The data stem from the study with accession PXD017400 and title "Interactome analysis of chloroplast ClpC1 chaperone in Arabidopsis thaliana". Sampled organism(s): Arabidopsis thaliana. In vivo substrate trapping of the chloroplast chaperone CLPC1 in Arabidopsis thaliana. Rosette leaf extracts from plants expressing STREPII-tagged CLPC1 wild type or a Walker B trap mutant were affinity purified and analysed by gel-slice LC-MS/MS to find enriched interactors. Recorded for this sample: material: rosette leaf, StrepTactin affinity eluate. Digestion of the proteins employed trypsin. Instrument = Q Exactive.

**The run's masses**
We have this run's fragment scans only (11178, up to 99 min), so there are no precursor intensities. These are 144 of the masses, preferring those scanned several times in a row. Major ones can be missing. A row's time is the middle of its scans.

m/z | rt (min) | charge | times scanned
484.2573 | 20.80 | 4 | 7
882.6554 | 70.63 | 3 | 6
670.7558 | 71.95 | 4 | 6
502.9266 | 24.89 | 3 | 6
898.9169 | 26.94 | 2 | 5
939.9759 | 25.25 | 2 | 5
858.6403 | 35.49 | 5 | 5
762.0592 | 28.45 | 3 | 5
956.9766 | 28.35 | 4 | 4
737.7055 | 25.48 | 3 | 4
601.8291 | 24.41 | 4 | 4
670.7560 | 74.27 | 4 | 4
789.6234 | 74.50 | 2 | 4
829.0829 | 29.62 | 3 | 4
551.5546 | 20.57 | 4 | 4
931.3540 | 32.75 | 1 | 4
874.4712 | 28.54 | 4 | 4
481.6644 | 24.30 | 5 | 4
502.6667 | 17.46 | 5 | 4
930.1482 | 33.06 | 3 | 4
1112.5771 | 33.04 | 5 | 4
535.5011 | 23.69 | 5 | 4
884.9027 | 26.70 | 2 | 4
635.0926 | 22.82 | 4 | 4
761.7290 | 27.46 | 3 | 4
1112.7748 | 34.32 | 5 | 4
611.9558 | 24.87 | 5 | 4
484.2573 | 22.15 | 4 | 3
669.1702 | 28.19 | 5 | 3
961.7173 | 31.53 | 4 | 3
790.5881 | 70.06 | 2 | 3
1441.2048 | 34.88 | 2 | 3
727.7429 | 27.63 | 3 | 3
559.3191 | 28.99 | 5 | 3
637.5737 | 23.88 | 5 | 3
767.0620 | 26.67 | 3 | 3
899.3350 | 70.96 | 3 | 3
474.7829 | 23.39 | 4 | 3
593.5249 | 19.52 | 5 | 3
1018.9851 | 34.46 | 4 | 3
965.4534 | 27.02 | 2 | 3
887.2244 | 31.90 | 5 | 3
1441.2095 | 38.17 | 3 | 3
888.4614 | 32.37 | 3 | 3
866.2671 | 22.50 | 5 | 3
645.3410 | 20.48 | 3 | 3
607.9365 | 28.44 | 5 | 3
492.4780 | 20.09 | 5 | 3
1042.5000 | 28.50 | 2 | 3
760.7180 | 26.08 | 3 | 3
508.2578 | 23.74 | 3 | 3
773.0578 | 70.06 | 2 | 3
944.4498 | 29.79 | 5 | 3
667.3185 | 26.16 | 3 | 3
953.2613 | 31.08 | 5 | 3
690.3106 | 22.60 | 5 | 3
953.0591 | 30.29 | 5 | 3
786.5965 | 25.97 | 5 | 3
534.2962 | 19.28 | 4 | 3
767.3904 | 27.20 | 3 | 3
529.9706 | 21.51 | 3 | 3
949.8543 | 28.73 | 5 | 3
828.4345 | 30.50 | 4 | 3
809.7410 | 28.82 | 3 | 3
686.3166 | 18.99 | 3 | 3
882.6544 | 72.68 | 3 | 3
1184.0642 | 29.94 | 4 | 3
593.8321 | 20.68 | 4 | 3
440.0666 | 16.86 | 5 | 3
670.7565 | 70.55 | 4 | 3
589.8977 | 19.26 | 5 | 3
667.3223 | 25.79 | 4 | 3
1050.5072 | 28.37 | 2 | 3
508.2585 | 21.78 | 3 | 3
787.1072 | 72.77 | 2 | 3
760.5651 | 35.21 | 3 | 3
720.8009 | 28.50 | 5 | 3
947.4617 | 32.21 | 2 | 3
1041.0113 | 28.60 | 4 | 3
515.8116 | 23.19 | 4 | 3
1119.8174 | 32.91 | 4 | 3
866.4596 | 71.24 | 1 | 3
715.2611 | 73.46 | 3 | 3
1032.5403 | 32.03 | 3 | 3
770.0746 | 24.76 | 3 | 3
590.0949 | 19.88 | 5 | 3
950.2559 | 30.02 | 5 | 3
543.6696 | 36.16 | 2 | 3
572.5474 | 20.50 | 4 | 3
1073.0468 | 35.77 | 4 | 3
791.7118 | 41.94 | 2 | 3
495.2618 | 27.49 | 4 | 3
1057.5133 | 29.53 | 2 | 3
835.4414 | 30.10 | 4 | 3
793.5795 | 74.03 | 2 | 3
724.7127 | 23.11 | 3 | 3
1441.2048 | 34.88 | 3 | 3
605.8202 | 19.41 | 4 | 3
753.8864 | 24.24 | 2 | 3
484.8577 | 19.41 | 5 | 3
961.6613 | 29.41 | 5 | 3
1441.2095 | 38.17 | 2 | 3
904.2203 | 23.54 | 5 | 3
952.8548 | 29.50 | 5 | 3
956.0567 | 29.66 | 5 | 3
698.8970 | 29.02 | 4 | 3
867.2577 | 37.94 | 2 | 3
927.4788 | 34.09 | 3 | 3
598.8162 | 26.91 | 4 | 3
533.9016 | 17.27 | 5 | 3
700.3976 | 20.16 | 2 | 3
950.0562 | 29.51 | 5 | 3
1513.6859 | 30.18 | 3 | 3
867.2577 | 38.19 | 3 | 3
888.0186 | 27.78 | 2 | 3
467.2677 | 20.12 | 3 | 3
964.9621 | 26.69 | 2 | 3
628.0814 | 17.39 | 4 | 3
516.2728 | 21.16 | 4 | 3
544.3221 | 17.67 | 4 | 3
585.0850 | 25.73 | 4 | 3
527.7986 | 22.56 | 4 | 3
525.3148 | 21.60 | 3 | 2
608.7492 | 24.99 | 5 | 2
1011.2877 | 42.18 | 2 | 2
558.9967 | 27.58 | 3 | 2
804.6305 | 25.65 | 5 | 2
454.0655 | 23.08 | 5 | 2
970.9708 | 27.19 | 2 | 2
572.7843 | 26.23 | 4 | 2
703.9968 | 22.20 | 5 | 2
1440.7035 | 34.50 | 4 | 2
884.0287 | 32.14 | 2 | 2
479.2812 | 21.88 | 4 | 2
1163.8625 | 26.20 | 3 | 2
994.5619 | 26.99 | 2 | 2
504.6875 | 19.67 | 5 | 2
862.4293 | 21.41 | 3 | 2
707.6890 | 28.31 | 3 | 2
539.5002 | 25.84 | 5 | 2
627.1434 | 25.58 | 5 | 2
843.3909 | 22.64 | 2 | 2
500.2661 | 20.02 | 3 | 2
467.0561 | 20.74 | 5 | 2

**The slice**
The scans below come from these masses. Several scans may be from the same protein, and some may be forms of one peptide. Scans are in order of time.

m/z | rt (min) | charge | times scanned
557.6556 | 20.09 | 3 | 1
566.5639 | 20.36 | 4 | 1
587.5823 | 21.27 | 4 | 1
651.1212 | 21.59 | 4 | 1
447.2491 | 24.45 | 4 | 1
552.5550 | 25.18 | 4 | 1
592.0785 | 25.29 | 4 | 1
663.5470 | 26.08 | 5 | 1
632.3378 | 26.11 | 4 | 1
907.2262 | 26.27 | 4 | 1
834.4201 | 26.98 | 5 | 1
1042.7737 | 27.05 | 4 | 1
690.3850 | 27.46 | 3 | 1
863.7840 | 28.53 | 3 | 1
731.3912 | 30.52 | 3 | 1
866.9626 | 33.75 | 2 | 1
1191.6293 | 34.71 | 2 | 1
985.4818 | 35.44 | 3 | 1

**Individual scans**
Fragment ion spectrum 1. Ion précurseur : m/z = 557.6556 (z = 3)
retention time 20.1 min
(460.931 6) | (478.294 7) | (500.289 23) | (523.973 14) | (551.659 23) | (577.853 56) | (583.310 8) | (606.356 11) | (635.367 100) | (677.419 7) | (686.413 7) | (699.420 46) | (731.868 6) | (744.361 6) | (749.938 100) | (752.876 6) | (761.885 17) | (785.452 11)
Fragment assignments: {"y6": 686.413, "y11²⁺": 577.853, "y12²⁺": 635.367, "y13²⁺": 699.420, "y14²⁺": 749.938, "y15²⁺": 785.452, "y15³⁺": 523.973, "parent-H2O³⁺": 551.659}
Interpretation: TATKDAGRIAGLEVLR
Confidence: 0.90
Competing matches: none close

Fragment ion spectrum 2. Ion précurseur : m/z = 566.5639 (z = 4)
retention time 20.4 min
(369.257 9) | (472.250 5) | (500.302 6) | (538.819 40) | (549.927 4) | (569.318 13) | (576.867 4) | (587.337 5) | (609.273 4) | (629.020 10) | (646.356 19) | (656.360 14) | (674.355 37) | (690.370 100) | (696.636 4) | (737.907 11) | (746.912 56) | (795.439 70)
Fragment assignments: {"y8²⁺": 538.819, "y11²⁺": 690.370, "y12²⁺": 746.912, "y13²⁺": 795.439, "b3": 369.257, "b4": 500.302, "b5": 587.337, "b6": 674.355, "y12-H2O²⁺": 737.907, "b5-H2O": 569.318, "b6-H2O": 656.360}
Interpretation: RVIMSSPLSTDLRQKYNVR
Confidence: 0.90
Competing matches: none close

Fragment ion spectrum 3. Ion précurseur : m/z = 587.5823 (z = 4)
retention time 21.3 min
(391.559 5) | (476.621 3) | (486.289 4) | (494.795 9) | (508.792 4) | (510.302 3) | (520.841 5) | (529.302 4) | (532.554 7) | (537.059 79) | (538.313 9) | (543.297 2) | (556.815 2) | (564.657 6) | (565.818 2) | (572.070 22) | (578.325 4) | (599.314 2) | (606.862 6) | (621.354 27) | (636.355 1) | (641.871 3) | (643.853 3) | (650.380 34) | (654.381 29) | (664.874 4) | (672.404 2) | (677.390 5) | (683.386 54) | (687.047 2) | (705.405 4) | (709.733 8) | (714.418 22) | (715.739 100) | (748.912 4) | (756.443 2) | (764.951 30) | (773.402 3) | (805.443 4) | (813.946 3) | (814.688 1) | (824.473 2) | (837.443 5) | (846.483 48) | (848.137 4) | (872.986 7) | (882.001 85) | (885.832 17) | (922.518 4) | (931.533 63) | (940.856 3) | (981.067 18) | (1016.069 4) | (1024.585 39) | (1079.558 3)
Fragment assignments: {"y9²⁺": 520.841, "y11²⁺": 606.862, "y12²⁺": 650.380, "y13²⁺": 714.418, "y13³⁺": 476.621, "y14²⁺": 764.951, "y14³⁺": 510.302, "y15²⁺": 846.483, "y15³⁺": 564.657, "y16²⁺": 882.001, "y17²⁺": 931.533, "y17³⁺": 621.354, "y18²⁺": 981.067, "y18³⁺": 654.381, "y19²⁺": 1024.585, "y19³⁺": 683.386, "y20³⁺": 715.739, "y20⁴⁺": 537.059, "y12-NH3²⁺": 641.871, "y14-NH3²⁺": 756.443, "y16-H2O²⁺": 872.986, "y17-H2O²⁺": 922.518, "y19-NH3²⁺": 1016.069}
Interpretation: TTPSVVAYTKSGDRLVGQIAKR
Confidence: 0.99
Competing matches: none close

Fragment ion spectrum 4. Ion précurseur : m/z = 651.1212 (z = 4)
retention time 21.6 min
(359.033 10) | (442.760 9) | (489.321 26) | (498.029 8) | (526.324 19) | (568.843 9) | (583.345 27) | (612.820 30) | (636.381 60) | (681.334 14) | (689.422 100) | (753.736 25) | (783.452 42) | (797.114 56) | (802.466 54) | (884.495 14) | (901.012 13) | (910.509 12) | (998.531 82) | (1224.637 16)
Fragment assignments: {"y4": 489.321, "y5": 636.381, "y6": 783.452, "y7": 884.495, "y7²⁺": 442.760, "y8": 998.531, "y10": 1224.637, "y10²⁺": 612.820, "y21³⁺": 797.114, "b13²⁺": 689.422, "b15²⁺": 802.466, "b17-H2O²⁺": 901.012}
Interpretation: LVGQIAKRQAVVNPENTFFSVKR
Confidence: 0.90
Competing matches: none close

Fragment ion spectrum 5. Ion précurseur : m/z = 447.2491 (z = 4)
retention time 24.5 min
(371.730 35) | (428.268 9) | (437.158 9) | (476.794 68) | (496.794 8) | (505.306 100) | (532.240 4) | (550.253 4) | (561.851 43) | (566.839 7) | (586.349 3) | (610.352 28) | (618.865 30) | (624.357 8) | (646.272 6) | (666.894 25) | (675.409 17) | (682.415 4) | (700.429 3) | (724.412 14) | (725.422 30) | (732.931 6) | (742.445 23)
Fragment assignments: {"y5": 742.445, "y5²⁺": 371.730, "y6²⁺": 428.268, "y7²⁺": 476.794, "y8²⁺": 505.306, "y9²⁺": 561.851, "y10²⁺": 618.865, "y11²⁺": 675.409, "y12²⁺": 732.931, "b5": 550.253, "y5-NH3": 725.422, "y8-NH3²⁺": 496.794, "y10-NH3²⁺": 610.352, "y11-NH3²⁺": 666.894, "y12-NH3²⁺": 724.412, "b5-H2O": 532.240, "b6-H2O": 646.272}
Interpretation: SFSDLNLGPIPKRWR
Confidence: 0.99
Competing matches: none close

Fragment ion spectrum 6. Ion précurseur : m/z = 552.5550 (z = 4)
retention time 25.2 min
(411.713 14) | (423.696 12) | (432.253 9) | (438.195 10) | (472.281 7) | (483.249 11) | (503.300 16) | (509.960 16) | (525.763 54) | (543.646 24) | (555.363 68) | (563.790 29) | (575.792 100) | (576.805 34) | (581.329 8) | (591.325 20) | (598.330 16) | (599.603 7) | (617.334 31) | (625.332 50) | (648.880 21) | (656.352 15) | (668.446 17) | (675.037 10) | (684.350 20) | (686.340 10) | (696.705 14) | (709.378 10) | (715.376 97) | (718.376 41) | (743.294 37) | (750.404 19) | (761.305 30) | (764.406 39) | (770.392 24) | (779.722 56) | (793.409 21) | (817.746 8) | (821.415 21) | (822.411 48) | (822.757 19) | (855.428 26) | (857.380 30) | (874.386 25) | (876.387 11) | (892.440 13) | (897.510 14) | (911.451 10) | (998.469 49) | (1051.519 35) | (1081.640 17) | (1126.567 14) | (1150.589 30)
Fragment assignments: {"y3": 432.253, "y4": 503.300, "y5": 617.334, "y7": 911.451, "y8": 998.469, "y9": 1126.567, "y9²⁺": 563.790, "y13²⁺": 770.392, "b5": 555.363, "b6": 668.446, "b8": 897.510, "b10": 1081.640, "b12²⁺": 648.880}
Interpretation: VRISVLNDALKSMYNAEKR
Confidence: 0.99
Competing matches: none close

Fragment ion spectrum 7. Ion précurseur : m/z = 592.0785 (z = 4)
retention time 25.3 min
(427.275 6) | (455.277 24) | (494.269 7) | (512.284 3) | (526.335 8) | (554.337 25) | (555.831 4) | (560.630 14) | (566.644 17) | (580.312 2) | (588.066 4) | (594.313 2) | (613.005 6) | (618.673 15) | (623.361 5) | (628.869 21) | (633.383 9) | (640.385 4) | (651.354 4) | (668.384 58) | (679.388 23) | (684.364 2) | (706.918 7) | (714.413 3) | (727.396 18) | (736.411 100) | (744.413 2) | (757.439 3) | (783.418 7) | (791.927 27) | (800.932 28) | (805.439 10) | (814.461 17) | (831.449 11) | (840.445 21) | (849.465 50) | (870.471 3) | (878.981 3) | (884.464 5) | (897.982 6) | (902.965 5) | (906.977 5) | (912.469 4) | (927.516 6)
Fragment assignments: {"y10²⁺": 628.869, "y11²⁺": 679.388, "y12²⁺": 736.411, "y13²⁺": 800.932, "y14²⁺": 849.465, "y14³⁺": 566.644, "b4": 455.277, "b5": 554.337, "b6": 668.384, "y12-H2O²⁺": 727.396, "y13-H2O²⁺": 791.927, "y14-H2O²⁺": 840.445, "y15-NH3²⁺": 897.982, "b6-NH3": 651.354, "a4": 427.275, "a6": 640.385}
Interpretation: RQAVVNPENTFFSVKRFIGR
Confidence: 0.90
Competing matches: none close

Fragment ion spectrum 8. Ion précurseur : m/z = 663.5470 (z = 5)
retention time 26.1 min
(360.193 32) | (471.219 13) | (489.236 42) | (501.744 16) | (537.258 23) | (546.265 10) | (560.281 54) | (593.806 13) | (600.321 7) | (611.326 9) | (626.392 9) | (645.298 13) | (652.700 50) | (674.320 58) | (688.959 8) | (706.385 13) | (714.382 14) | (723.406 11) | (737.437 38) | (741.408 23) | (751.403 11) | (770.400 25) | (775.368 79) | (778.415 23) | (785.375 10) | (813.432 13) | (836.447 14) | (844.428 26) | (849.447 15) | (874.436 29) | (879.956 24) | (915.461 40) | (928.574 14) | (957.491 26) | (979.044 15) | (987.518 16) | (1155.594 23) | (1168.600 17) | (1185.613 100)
Fragment assignments: {"y3": 360.193, "y4": 489.236, "y5": 560.281, "y6": 674.320, "y7": 775.368, "y8": 874.436, "y9": 987.518, "y11": 1185.613, "y14²⁺": 714.382, "y16²⁺": 844.428, "y17²⁺": 879.956, "y18²⁺": 915.461, "b6": 626.392, "b7": 741.408, "b16²⁺": 778.415, "y11-NH3": 1168.600, "y15-NH3²⁺": 770.400, "b7-H2O": 723.406, "b24-NH3²⁺": 1155.594}
Interpretation: EKVVGIDLGTTNSAVAAMEGGKPTIVTNAEGQR
Confidence: 0.90
Competing matches: none close

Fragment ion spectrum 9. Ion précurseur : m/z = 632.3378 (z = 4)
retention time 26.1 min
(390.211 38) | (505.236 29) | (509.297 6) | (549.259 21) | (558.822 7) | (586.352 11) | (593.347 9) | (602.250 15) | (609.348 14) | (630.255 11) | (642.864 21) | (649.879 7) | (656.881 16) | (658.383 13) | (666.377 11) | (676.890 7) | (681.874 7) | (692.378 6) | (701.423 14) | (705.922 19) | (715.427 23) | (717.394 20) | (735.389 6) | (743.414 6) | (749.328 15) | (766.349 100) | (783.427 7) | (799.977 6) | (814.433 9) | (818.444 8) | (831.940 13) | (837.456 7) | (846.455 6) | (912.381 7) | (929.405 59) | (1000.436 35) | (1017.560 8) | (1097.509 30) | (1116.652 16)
Fragment assignments: {"y3": 390.211, "y4": 505.236, "y6": 766.349, "y7": 929.405, "y8": 1000.436, "y9": 1097.509, "y9²⁺": 549.259, "b6": 717.394, "b7": 818.444, "b9": 1017.560, "b9²⁺": 509.297, "b10": 1116.652, "b10²⁺": 558.822, "b13²⁺": 715.427, "y5-NH3": 602.250, "y6-NH3": 749.328, "y7-NH3": 912.381, "y15-NH3²⁺": 846.455, "b12-H2O²⁺": 656.881}
Interpretation: FLNDKVTKAVITVPAYFNDSQR
Confidence: 0.90
Competing matches: none close

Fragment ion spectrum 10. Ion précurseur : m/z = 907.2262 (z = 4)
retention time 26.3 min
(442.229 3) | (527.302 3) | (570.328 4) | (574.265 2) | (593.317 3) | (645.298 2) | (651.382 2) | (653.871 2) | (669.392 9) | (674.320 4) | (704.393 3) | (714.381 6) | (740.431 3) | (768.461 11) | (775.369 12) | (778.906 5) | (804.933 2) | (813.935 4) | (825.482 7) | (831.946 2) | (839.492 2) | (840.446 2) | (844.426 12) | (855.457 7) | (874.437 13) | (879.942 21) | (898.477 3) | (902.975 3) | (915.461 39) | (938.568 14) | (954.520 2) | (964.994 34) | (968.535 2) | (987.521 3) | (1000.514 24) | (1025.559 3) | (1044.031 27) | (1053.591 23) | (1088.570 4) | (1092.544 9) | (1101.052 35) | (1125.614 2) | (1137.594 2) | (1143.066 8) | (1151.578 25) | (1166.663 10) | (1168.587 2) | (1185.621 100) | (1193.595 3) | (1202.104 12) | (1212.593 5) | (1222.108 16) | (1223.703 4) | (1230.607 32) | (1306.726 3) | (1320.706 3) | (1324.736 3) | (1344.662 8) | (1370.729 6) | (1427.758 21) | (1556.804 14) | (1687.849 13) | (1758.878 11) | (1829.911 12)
Against scan 8, this peptide measures about 312.18 Da heavier. Recurring here: that scan's y7, y8, y9, y11, y14²⁺, y16²⁺, y17²⁺ and y18²⁺. Shifted by that mass: scan 8's b6 to 938.568 (b9 here), b7 to 1053.591 (b10 here).
Fragment assignments: {"y6": 674.320, "y7": 775.369, "y8": 874.437, "y9": 987.521, "y10": 1088.570, "y11": 1185.621, "y11²⁺": 593.317, "y13": 1370.729, "y14": 1427.758, "y14²⁺": 714.381, "y15": 1556.804, "y15²⁺": 778.906, "y16": 1687.849, "y16²⁺": 844.426, "y17": 1758.878, "y17²⁺": 879.942, "y18": 1829.911, "y18²⁺": 915.461, "y19²⁺": 964.994, "y20²⁺": 1000.514, "y21²⁺": 1044.031, "y22²⁺": 1101.052, "y23²⁺": 1151.578, "y24²⁺": 1202.104, "y25²⁺": 1230.607, "y27²⁺": 1344.662, "b4": 442.229, "b5": 570.328, "b6": 669.392, "b7": 768.461, "b8": 825.482, "b9": 938.568, "b10": 1053.591, "b10²⁺": 527.302, "b12": 1223.703, "b13": 1324.736, "b16²⁺": 813.935, "y11-NH3": 1168.587, "y22-NH3²⁺": 1092.544, "y23-NH3²⁺": 1143.066, "y24-NH3²⁺": 1193.595, "y25-NH3²⁺": 1222.108, "b6-H2O": 651.382, "b13-H2O": 1306.726, "b13-H2O²⁺": 653.871, "b14-H2O²⁺": 704.393, "b16-H2O²⁺": 804.933, "b17-H2O²⁺": 840.446, "parent-NH3⁴⁺": 902.975}
Interpretation: VVNEKVVGIDLGTTNSAVAAMEGGKPTIVTNAEGQR
Confidence: 0.99
Competing matches: none close

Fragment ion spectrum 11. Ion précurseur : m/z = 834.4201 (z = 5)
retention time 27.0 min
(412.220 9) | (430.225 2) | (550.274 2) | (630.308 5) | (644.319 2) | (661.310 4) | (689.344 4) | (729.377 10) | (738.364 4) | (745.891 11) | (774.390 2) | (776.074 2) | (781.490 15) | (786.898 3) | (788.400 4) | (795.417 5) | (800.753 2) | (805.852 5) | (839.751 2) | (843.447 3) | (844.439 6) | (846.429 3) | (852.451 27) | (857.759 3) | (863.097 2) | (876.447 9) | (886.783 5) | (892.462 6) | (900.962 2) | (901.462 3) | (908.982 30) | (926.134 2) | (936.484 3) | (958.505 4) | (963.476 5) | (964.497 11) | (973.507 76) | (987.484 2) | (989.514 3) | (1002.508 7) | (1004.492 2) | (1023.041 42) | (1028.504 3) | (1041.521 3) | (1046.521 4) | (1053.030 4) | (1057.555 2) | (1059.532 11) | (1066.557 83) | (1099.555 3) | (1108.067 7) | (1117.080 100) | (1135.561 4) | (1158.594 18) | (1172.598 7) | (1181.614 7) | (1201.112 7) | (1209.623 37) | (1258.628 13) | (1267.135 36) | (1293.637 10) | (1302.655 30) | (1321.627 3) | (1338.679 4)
Fragment assignments: {"y11²⁺": 689.344, "y12²⁺": 745.891, "y13²⁺": 795.417, "y14²⁺": 852.451, "y15²⁺": 908.982, "y16²⁺": 973.507, "y17²⁺": 1023.041, "y18²⁺": 1066.557, "y19²⁺": 1117.080, "y21²⁺": 1209.623, "y22²⁺": 1267.135, "y23²⁺": 1302.655, "y24³⁺": 892.462, "y25³⁺": 926.134, "b4": 430.225, "b8": 843.447, "b10": 1059.532, "b11": 1158.594, "y8-NH3": 1046.521, "y13-NH3²⁺": 786.898, "y16-H2O²⁺": 964.497, "y18-H2O²⁺": 1057.555, "y19-H2O²⁺": 1108.067, "y20-NH3²⁺": 1172.598, "y21-NH3²⁺": 1201.112, "y22-NH3²⁺": 1258.628, "y23-H2O²⁺": 1293.637, "b4-H2O": 412.220, "b10-H2O": 1041.521, "b14-H2O²⁺": 738.364, "b15-NH3²⁺": 774.390, "int(PTSKSE)": 630.308}
Interpretation: NTTLPTSKSEVFSTAADGQTSVEINVLQGEREFVRDNK
Confidence: 0.90
Competing matches: none close

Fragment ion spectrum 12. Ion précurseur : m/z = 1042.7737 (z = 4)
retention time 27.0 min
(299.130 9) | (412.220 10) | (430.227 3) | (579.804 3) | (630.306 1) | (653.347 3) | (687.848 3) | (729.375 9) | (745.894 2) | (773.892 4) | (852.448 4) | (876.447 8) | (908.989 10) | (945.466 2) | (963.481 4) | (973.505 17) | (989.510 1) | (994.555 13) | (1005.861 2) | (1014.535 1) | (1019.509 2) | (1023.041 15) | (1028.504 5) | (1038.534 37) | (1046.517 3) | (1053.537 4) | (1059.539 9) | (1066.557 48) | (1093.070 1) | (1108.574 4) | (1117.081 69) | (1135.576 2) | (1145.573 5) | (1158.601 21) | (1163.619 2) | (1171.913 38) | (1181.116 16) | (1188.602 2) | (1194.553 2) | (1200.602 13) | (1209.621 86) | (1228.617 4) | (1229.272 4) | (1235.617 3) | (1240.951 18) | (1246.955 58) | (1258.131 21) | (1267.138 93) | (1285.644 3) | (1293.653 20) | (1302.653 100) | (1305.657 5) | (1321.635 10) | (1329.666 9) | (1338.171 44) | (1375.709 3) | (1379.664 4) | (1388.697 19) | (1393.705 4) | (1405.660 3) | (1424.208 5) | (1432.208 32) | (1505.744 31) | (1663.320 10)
The same neutral mass as scan 11, at another charge and at about the same time. The peaks in common include scan 11's y15²⁺, y16²⁺, y17²⁺, y18²⁺, y19²⁺, y21²⁺, y22²⁺ and y23²⁺.
Fragment assignments: {"y12²⁺": 745.894, "y14²⁺": 852.448, "y15²⁺": 908.989, "y16²⁺": 973.505, "y17²⁺": 1023.041, "y18²⁺": 1066.557, "y19²⁺": 1117.081, "y20²⁺": 1181.116, "y21²⁺": 1209.621, "y22²⁺": 1267.138, "y23²⁺": 1302.653, "y24²⁺": 1338.171, "y25²⁺": 1388.697, "y26²⁺": 1432.208, "y27²⁺": 1505.744, "y30²⁺": 1663.320, "y34³⁺": 1246.955, "b4": 430.227, "b10": 1059.539, "b11": 1158.601, "b11²⁺": 579.804, "b12": 1305.657, "y17-NH3²⁺": 1014.535, "y19-NH3²⁺": 1108.574, "y21-H2O²⁺": 1200.602, "y22-H2O²⁺": 1258.131, "y23-H2O²⁺": 1293.653, "y24-NH3²⁺": 1329.666, "b4-H2O": 412.220, "b13-H2O²⁺": 687.848, "b15-H2O²⁺": 773.892, "int(PTSKSE)": 630.306}
Interpretation: NTTLPTSKSEVFSTAADGQTSVEINVLQGEREFVRDNK
Confidence: 0.90
Competing matches: none close

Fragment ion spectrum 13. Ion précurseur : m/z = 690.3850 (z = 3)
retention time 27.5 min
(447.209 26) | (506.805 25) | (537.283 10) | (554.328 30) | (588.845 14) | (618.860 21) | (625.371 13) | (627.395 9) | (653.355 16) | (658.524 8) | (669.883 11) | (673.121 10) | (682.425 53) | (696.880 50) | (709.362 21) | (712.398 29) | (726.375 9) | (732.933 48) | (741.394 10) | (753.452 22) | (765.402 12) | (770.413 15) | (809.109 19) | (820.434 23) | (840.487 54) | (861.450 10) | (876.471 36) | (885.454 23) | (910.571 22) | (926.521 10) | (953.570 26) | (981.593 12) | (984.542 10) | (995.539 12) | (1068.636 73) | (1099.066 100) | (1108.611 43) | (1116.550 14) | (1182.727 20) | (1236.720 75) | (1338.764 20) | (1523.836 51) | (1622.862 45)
Fragment assignments: no ion series assigned
Interpretation: unassigned

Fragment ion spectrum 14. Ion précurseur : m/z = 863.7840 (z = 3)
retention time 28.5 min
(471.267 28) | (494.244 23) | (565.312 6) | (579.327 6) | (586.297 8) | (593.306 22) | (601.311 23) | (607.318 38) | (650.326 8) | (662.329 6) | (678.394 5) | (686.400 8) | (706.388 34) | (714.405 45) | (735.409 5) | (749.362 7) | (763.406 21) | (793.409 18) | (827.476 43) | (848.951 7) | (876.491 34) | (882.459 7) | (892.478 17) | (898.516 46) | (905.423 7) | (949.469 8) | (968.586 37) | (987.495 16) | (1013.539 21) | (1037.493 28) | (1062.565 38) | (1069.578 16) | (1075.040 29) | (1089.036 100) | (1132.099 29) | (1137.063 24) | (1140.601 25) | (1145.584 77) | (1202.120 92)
Fragment assignments: {"y8": 793.409, "y9": 892.478, "b7": 601.311, "b8": 714.405, "b9": 827.476, "b10": 898.516, "b12": 1069.578, "b13": 1140.601, "b24²⁺": 1089.036, "b25²⁺": 1145.584, "b26²⁺": 1202.120, "b25-NH3²⁺": 1137.063, "a8": 686.400}
Interpretation: KAGGVGMILANGASNGEGLVGDAHLIPA
Confidence: 0.90
Competing matches: none close

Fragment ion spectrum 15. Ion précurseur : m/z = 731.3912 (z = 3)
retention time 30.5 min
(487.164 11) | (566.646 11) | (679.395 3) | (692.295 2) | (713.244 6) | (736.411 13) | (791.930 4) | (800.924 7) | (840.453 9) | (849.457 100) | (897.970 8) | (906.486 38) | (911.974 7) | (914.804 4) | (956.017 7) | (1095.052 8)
Relative to scan 7, the neutral mass is about 173.13 Da lighter. Shared peaks include that scan's y11²⁺, y12²⁺, y13²⁺ and y14²⁺.
Fragment assignments: {"y11²⁺": 679.395, "y12²⁺": 736.411, "y13²⁺": 800.924, "y14²⁺": 849.457, "y15²⁺": 906.486, "y16²⁺": 956.017, "y13-H2O²⁺": 791.930, "y14-H2O²⁺": 840.453, "y15-NH3²⁺": 897.970}
Interpretation: [Gln->pyro-Glu]-QAVVNPENTFFSVKRFIGR
Confidence: 0.90
Competing matches: none close

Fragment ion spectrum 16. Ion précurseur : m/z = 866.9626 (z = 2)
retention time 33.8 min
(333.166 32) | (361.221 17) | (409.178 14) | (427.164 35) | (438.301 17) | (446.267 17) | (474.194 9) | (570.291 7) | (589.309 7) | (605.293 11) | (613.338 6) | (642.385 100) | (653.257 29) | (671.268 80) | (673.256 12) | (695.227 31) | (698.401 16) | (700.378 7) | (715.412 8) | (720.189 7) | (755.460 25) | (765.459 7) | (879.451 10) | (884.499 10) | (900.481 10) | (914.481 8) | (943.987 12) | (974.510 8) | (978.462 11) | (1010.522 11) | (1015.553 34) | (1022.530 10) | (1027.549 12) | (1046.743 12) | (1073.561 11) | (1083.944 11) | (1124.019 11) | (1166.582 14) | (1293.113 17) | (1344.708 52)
Fragment assignments: {"y4": 446.267, "y6": 642.385, "y7": 755.460, "y8": 884.499, "y9": 1015.553, "y12": 1344.708, "b6": 605.293, "b9": 978.462, "b7-H2O": 700.378}
Interpretation: FAGLSEIMEIPVLKGE
Confidence: 0.90
Competing matches: none close

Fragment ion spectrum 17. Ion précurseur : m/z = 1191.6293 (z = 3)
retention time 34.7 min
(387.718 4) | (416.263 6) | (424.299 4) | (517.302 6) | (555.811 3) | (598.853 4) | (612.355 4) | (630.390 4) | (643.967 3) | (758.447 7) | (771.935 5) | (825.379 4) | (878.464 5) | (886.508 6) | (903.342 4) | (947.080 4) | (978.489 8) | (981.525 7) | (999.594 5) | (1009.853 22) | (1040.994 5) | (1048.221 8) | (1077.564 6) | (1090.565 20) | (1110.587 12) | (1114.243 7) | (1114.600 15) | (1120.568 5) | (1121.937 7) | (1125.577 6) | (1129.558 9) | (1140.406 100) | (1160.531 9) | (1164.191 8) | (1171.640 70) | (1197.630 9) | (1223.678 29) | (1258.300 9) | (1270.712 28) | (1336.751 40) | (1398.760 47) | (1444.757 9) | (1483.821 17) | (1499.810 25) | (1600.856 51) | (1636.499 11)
Fragment assignments: {"y4": 416.263, "y5": 517.302, "y6": 630.390, "y7": 758.447, "y8": 886.508, "y9": 999.594, "y11": 1171.640, "y12": 1270.712, "y14": 1398.760, "y15": 1499.810, "y16": 1600.856, "b12": 1110.587, "b13": 1223.678, "b14": 1336.751, "b15": 1483.821}
Interpretation: IVGGLGGRAAEEIIFGDSEVTTGAVGDLQQITGLAR isolated at M+2
Confidence: 0.90
Competing matches: none close

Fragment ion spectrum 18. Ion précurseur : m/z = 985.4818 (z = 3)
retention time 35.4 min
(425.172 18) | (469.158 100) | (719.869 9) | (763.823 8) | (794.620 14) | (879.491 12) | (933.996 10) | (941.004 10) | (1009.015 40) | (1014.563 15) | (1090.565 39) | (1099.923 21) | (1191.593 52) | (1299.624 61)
Fragment assignments: {"y8": 1014.563, "y15²⁺": 879.491, "y18²⁺": 1009.015, "y19²⁺": 1090.565, "y21²⁺": 1191.593, "y23²⁺": 1299.624}
Interpretation: GLWSESDYGSDVIIGVFDTGIWPERR
Confidence: 0.60
Competing matches: none close

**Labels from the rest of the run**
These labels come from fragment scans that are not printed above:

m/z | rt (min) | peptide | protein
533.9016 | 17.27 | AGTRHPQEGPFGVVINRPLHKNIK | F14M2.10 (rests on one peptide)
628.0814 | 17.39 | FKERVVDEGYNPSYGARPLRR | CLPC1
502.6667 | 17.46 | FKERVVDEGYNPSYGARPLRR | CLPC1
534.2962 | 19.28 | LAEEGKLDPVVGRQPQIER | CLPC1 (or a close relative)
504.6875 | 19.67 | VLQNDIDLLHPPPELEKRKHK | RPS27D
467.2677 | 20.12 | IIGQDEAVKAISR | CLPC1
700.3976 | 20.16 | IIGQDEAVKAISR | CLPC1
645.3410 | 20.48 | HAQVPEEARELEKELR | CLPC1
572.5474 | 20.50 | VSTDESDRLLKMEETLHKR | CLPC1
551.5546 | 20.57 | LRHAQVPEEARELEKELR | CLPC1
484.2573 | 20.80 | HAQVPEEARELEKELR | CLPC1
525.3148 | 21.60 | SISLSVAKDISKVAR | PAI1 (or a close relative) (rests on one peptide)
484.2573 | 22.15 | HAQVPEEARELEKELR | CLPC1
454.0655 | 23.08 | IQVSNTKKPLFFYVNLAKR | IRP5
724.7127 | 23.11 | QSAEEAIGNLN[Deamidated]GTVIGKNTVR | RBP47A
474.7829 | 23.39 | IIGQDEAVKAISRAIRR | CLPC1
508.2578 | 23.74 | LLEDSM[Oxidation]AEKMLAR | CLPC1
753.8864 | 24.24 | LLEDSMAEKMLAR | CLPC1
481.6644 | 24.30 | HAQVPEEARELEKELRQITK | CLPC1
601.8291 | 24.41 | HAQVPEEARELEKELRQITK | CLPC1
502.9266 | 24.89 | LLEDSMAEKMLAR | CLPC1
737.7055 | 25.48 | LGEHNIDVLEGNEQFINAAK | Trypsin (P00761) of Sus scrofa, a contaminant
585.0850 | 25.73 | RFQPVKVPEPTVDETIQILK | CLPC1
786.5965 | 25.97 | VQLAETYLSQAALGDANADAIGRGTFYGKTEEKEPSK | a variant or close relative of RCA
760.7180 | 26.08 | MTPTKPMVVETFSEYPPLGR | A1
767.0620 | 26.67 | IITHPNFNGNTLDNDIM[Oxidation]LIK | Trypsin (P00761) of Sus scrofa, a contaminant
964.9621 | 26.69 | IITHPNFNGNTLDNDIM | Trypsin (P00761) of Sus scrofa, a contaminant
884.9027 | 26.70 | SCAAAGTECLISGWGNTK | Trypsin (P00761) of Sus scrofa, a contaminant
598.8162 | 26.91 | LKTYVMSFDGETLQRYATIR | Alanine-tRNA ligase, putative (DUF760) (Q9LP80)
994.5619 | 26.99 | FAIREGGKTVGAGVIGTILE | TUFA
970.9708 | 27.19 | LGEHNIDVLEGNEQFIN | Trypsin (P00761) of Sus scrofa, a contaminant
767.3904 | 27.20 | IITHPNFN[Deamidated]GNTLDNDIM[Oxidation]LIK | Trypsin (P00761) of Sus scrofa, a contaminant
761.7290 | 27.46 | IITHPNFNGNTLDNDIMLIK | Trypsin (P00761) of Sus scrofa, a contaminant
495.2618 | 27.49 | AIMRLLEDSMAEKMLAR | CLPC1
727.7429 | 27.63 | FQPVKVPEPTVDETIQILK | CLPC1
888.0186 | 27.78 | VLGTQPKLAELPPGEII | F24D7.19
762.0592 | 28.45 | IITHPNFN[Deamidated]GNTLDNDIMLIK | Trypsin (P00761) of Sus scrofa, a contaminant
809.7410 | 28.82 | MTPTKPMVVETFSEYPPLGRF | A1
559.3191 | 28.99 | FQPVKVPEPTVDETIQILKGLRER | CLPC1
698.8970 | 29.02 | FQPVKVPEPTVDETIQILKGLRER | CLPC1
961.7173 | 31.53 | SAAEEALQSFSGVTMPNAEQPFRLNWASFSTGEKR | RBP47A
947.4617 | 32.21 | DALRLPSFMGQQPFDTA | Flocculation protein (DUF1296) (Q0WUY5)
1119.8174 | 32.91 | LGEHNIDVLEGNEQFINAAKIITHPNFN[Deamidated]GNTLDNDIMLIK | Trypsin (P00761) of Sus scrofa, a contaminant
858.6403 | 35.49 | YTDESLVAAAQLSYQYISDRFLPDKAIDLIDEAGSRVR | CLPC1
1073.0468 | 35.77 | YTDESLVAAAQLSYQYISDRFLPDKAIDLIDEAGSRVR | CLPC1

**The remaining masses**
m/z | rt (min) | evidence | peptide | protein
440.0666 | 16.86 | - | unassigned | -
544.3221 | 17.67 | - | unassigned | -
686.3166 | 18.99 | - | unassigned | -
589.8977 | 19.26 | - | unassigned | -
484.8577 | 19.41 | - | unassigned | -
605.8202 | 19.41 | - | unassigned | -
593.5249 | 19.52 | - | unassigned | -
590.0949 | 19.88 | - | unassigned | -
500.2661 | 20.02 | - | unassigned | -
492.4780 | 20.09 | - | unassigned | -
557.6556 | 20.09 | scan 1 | TATKDAGRIAGLEVLR | HSP70-6 (or a close relative)
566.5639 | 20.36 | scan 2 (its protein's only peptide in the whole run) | RVIMSSPLSTDLRQKYNVR | RPL26A (rests on one peptide)
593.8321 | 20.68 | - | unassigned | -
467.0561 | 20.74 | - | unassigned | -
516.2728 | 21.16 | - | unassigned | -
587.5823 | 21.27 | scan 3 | TTPSVVAYTKSGDRLVGQIAKR | HSP70-6
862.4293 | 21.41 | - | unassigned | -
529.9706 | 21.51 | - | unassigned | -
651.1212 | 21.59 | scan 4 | LVGQIAKRQAVVNPENTFFSVKR | HSP70-6 (or a close relative)
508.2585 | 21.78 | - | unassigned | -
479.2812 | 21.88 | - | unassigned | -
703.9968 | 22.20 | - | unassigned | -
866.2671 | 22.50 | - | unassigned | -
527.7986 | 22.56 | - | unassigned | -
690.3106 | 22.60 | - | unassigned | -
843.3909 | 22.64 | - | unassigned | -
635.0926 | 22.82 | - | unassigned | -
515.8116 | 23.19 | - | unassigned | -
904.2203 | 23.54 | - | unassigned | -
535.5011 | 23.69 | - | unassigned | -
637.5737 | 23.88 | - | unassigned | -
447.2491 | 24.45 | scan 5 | SFSDLNLGPIPKRWR | SBT1.6
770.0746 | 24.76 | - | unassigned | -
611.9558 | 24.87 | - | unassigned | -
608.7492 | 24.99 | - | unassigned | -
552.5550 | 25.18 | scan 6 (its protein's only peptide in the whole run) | VRISVLNDALKSMYNAEKR | RPS15AA (rests on one peptide)
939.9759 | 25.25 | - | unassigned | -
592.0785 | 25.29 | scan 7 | RQAVVNPENTFFSVKRFIGR | HSP70-6 (or a close relative)
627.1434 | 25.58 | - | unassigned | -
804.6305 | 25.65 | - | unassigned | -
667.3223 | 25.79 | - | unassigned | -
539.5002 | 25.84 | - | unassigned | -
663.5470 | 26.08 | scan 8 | EKVVGIDLGTTNSAVAAMEGGKPTIVTNAEGQR | HSP70-6 (or a close relative)
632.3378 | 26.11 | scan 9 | FLNDKVTKAVITVPAYFNDSQR | HSP70-6 (or a close relative)
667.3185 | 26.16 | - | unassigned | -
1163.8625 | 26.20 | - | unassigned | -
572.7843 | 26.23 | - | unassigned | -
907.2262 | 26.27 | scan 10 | VVNEKVVGIDLGTTNSAVAAMEGGKPTIVTNAEGQR | HSP70-6 (or a close relative)
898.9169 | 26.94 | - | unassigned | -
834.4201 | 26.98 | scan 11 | NTTLPTSKSEVFSTAADGQTSVEINVLQGEREFVRDNK | HSP70-6 (or a close relative)
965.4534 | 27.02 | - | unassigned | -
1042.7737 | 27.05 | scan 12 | NTTLPTSKSEVFSTAADGQTSVEINVLQGEREFVRDNK | HSP70-6 (or a close relative)
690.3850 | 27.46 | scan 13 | unassigned | -
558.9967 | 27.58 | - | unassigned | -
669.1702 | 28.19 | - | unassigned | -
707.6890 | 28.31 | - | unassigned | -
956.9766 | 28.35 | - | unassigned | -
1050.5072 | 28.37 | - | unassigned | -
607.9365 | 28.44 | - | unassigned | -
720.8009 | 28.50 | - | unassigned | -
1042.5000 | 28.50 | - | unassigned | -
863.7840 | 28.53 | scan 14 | KAGGVGMILANGASNGEGLVGDAHLIPA | SBT1.6
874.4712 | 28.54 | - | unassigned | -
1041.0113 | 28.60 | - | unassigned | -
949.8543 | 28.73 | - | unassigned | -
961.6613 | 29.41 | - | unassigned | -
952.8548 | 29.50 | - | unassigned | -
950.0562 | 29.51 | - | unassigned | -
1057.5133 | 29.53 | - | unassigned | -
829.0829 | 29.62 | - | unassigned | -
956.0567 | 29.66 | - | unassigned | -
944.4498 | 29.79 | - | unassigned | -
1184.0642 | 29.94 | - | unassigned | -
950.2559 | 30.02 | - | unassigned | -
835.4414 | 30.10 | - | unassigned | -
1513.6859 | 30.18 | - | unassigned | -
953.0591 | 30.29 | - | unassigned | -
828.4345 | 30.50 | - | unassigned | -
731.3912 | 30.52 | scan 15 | [Gln->pyro-Glu]-QAVVNPENTFFSVKRFIGR | HSP70-6 (or a close relative)
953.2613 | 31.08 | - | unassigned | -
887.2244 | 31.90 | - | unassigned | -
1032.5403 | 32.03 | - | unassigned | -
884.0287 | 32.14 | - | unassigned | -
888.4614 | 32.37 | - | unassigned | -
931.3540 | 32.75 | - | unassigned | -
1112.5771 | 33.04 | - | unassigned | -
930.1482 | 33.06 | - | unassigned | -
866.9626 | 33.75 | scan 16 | FAGLSEIMEIPVLKGE | RPL31
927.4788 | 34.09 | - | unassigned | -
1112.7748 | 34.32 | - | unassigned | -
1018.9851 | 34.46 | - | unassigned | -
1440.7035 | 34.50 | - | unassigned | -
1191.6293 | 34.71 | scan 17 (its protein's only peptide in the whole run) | IVGGLGGRAAEEIIFGDSEVTTGAVGDLQQITGLAR isolated at M+2 | FTSH2 (rests on one peptide)
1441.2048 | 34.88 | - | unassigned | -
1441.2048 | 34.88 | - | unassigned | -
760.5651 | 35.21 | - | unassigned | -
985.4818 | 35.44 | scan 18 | GLWSESDYGSDVIIGVFDTGIWPERR (uncertain) | SBT1.6, if the peptide is right
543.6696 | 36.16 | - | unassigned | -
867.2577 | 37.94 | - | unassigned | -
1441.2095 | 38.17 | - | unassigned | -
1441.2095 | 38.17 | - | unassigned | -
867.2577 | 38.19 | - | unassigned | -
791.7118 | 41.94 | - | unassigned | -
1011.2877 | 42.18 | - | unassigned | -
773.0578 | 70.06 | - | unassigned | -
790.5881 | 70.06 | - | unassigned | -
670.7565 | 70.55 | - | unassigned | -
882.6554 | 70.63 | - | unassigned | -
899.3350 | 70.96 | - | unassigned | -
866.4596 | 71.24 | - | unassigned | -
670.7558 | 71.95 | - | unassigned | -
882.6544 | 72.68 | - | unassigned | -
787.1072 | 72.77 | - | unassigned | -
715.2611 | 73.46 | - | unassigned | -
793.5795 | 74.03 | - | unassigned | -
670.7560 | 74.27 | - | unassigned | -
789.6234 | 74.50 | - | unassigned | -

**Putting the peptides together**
- Scans 1, 3, 4, 7, 8, 9, 10, 11, 12 and 15: 9 peptides of Heat shock 70 kDa protein 6, chloroplastic (HSP70-6, Q9STW6). These scans cover residues 75-151, 206-243 and 486-523 of its 718 residues. 8 of the peptides could also come from a close relative.
- Scans 5 and 14: 2 peptides of Subtilisin-like protease SBT1.6 (SBT1.6, O49607). These scans cover residues 140-154 and 415-442 of its 764 residues. Scan 18 may belong here too.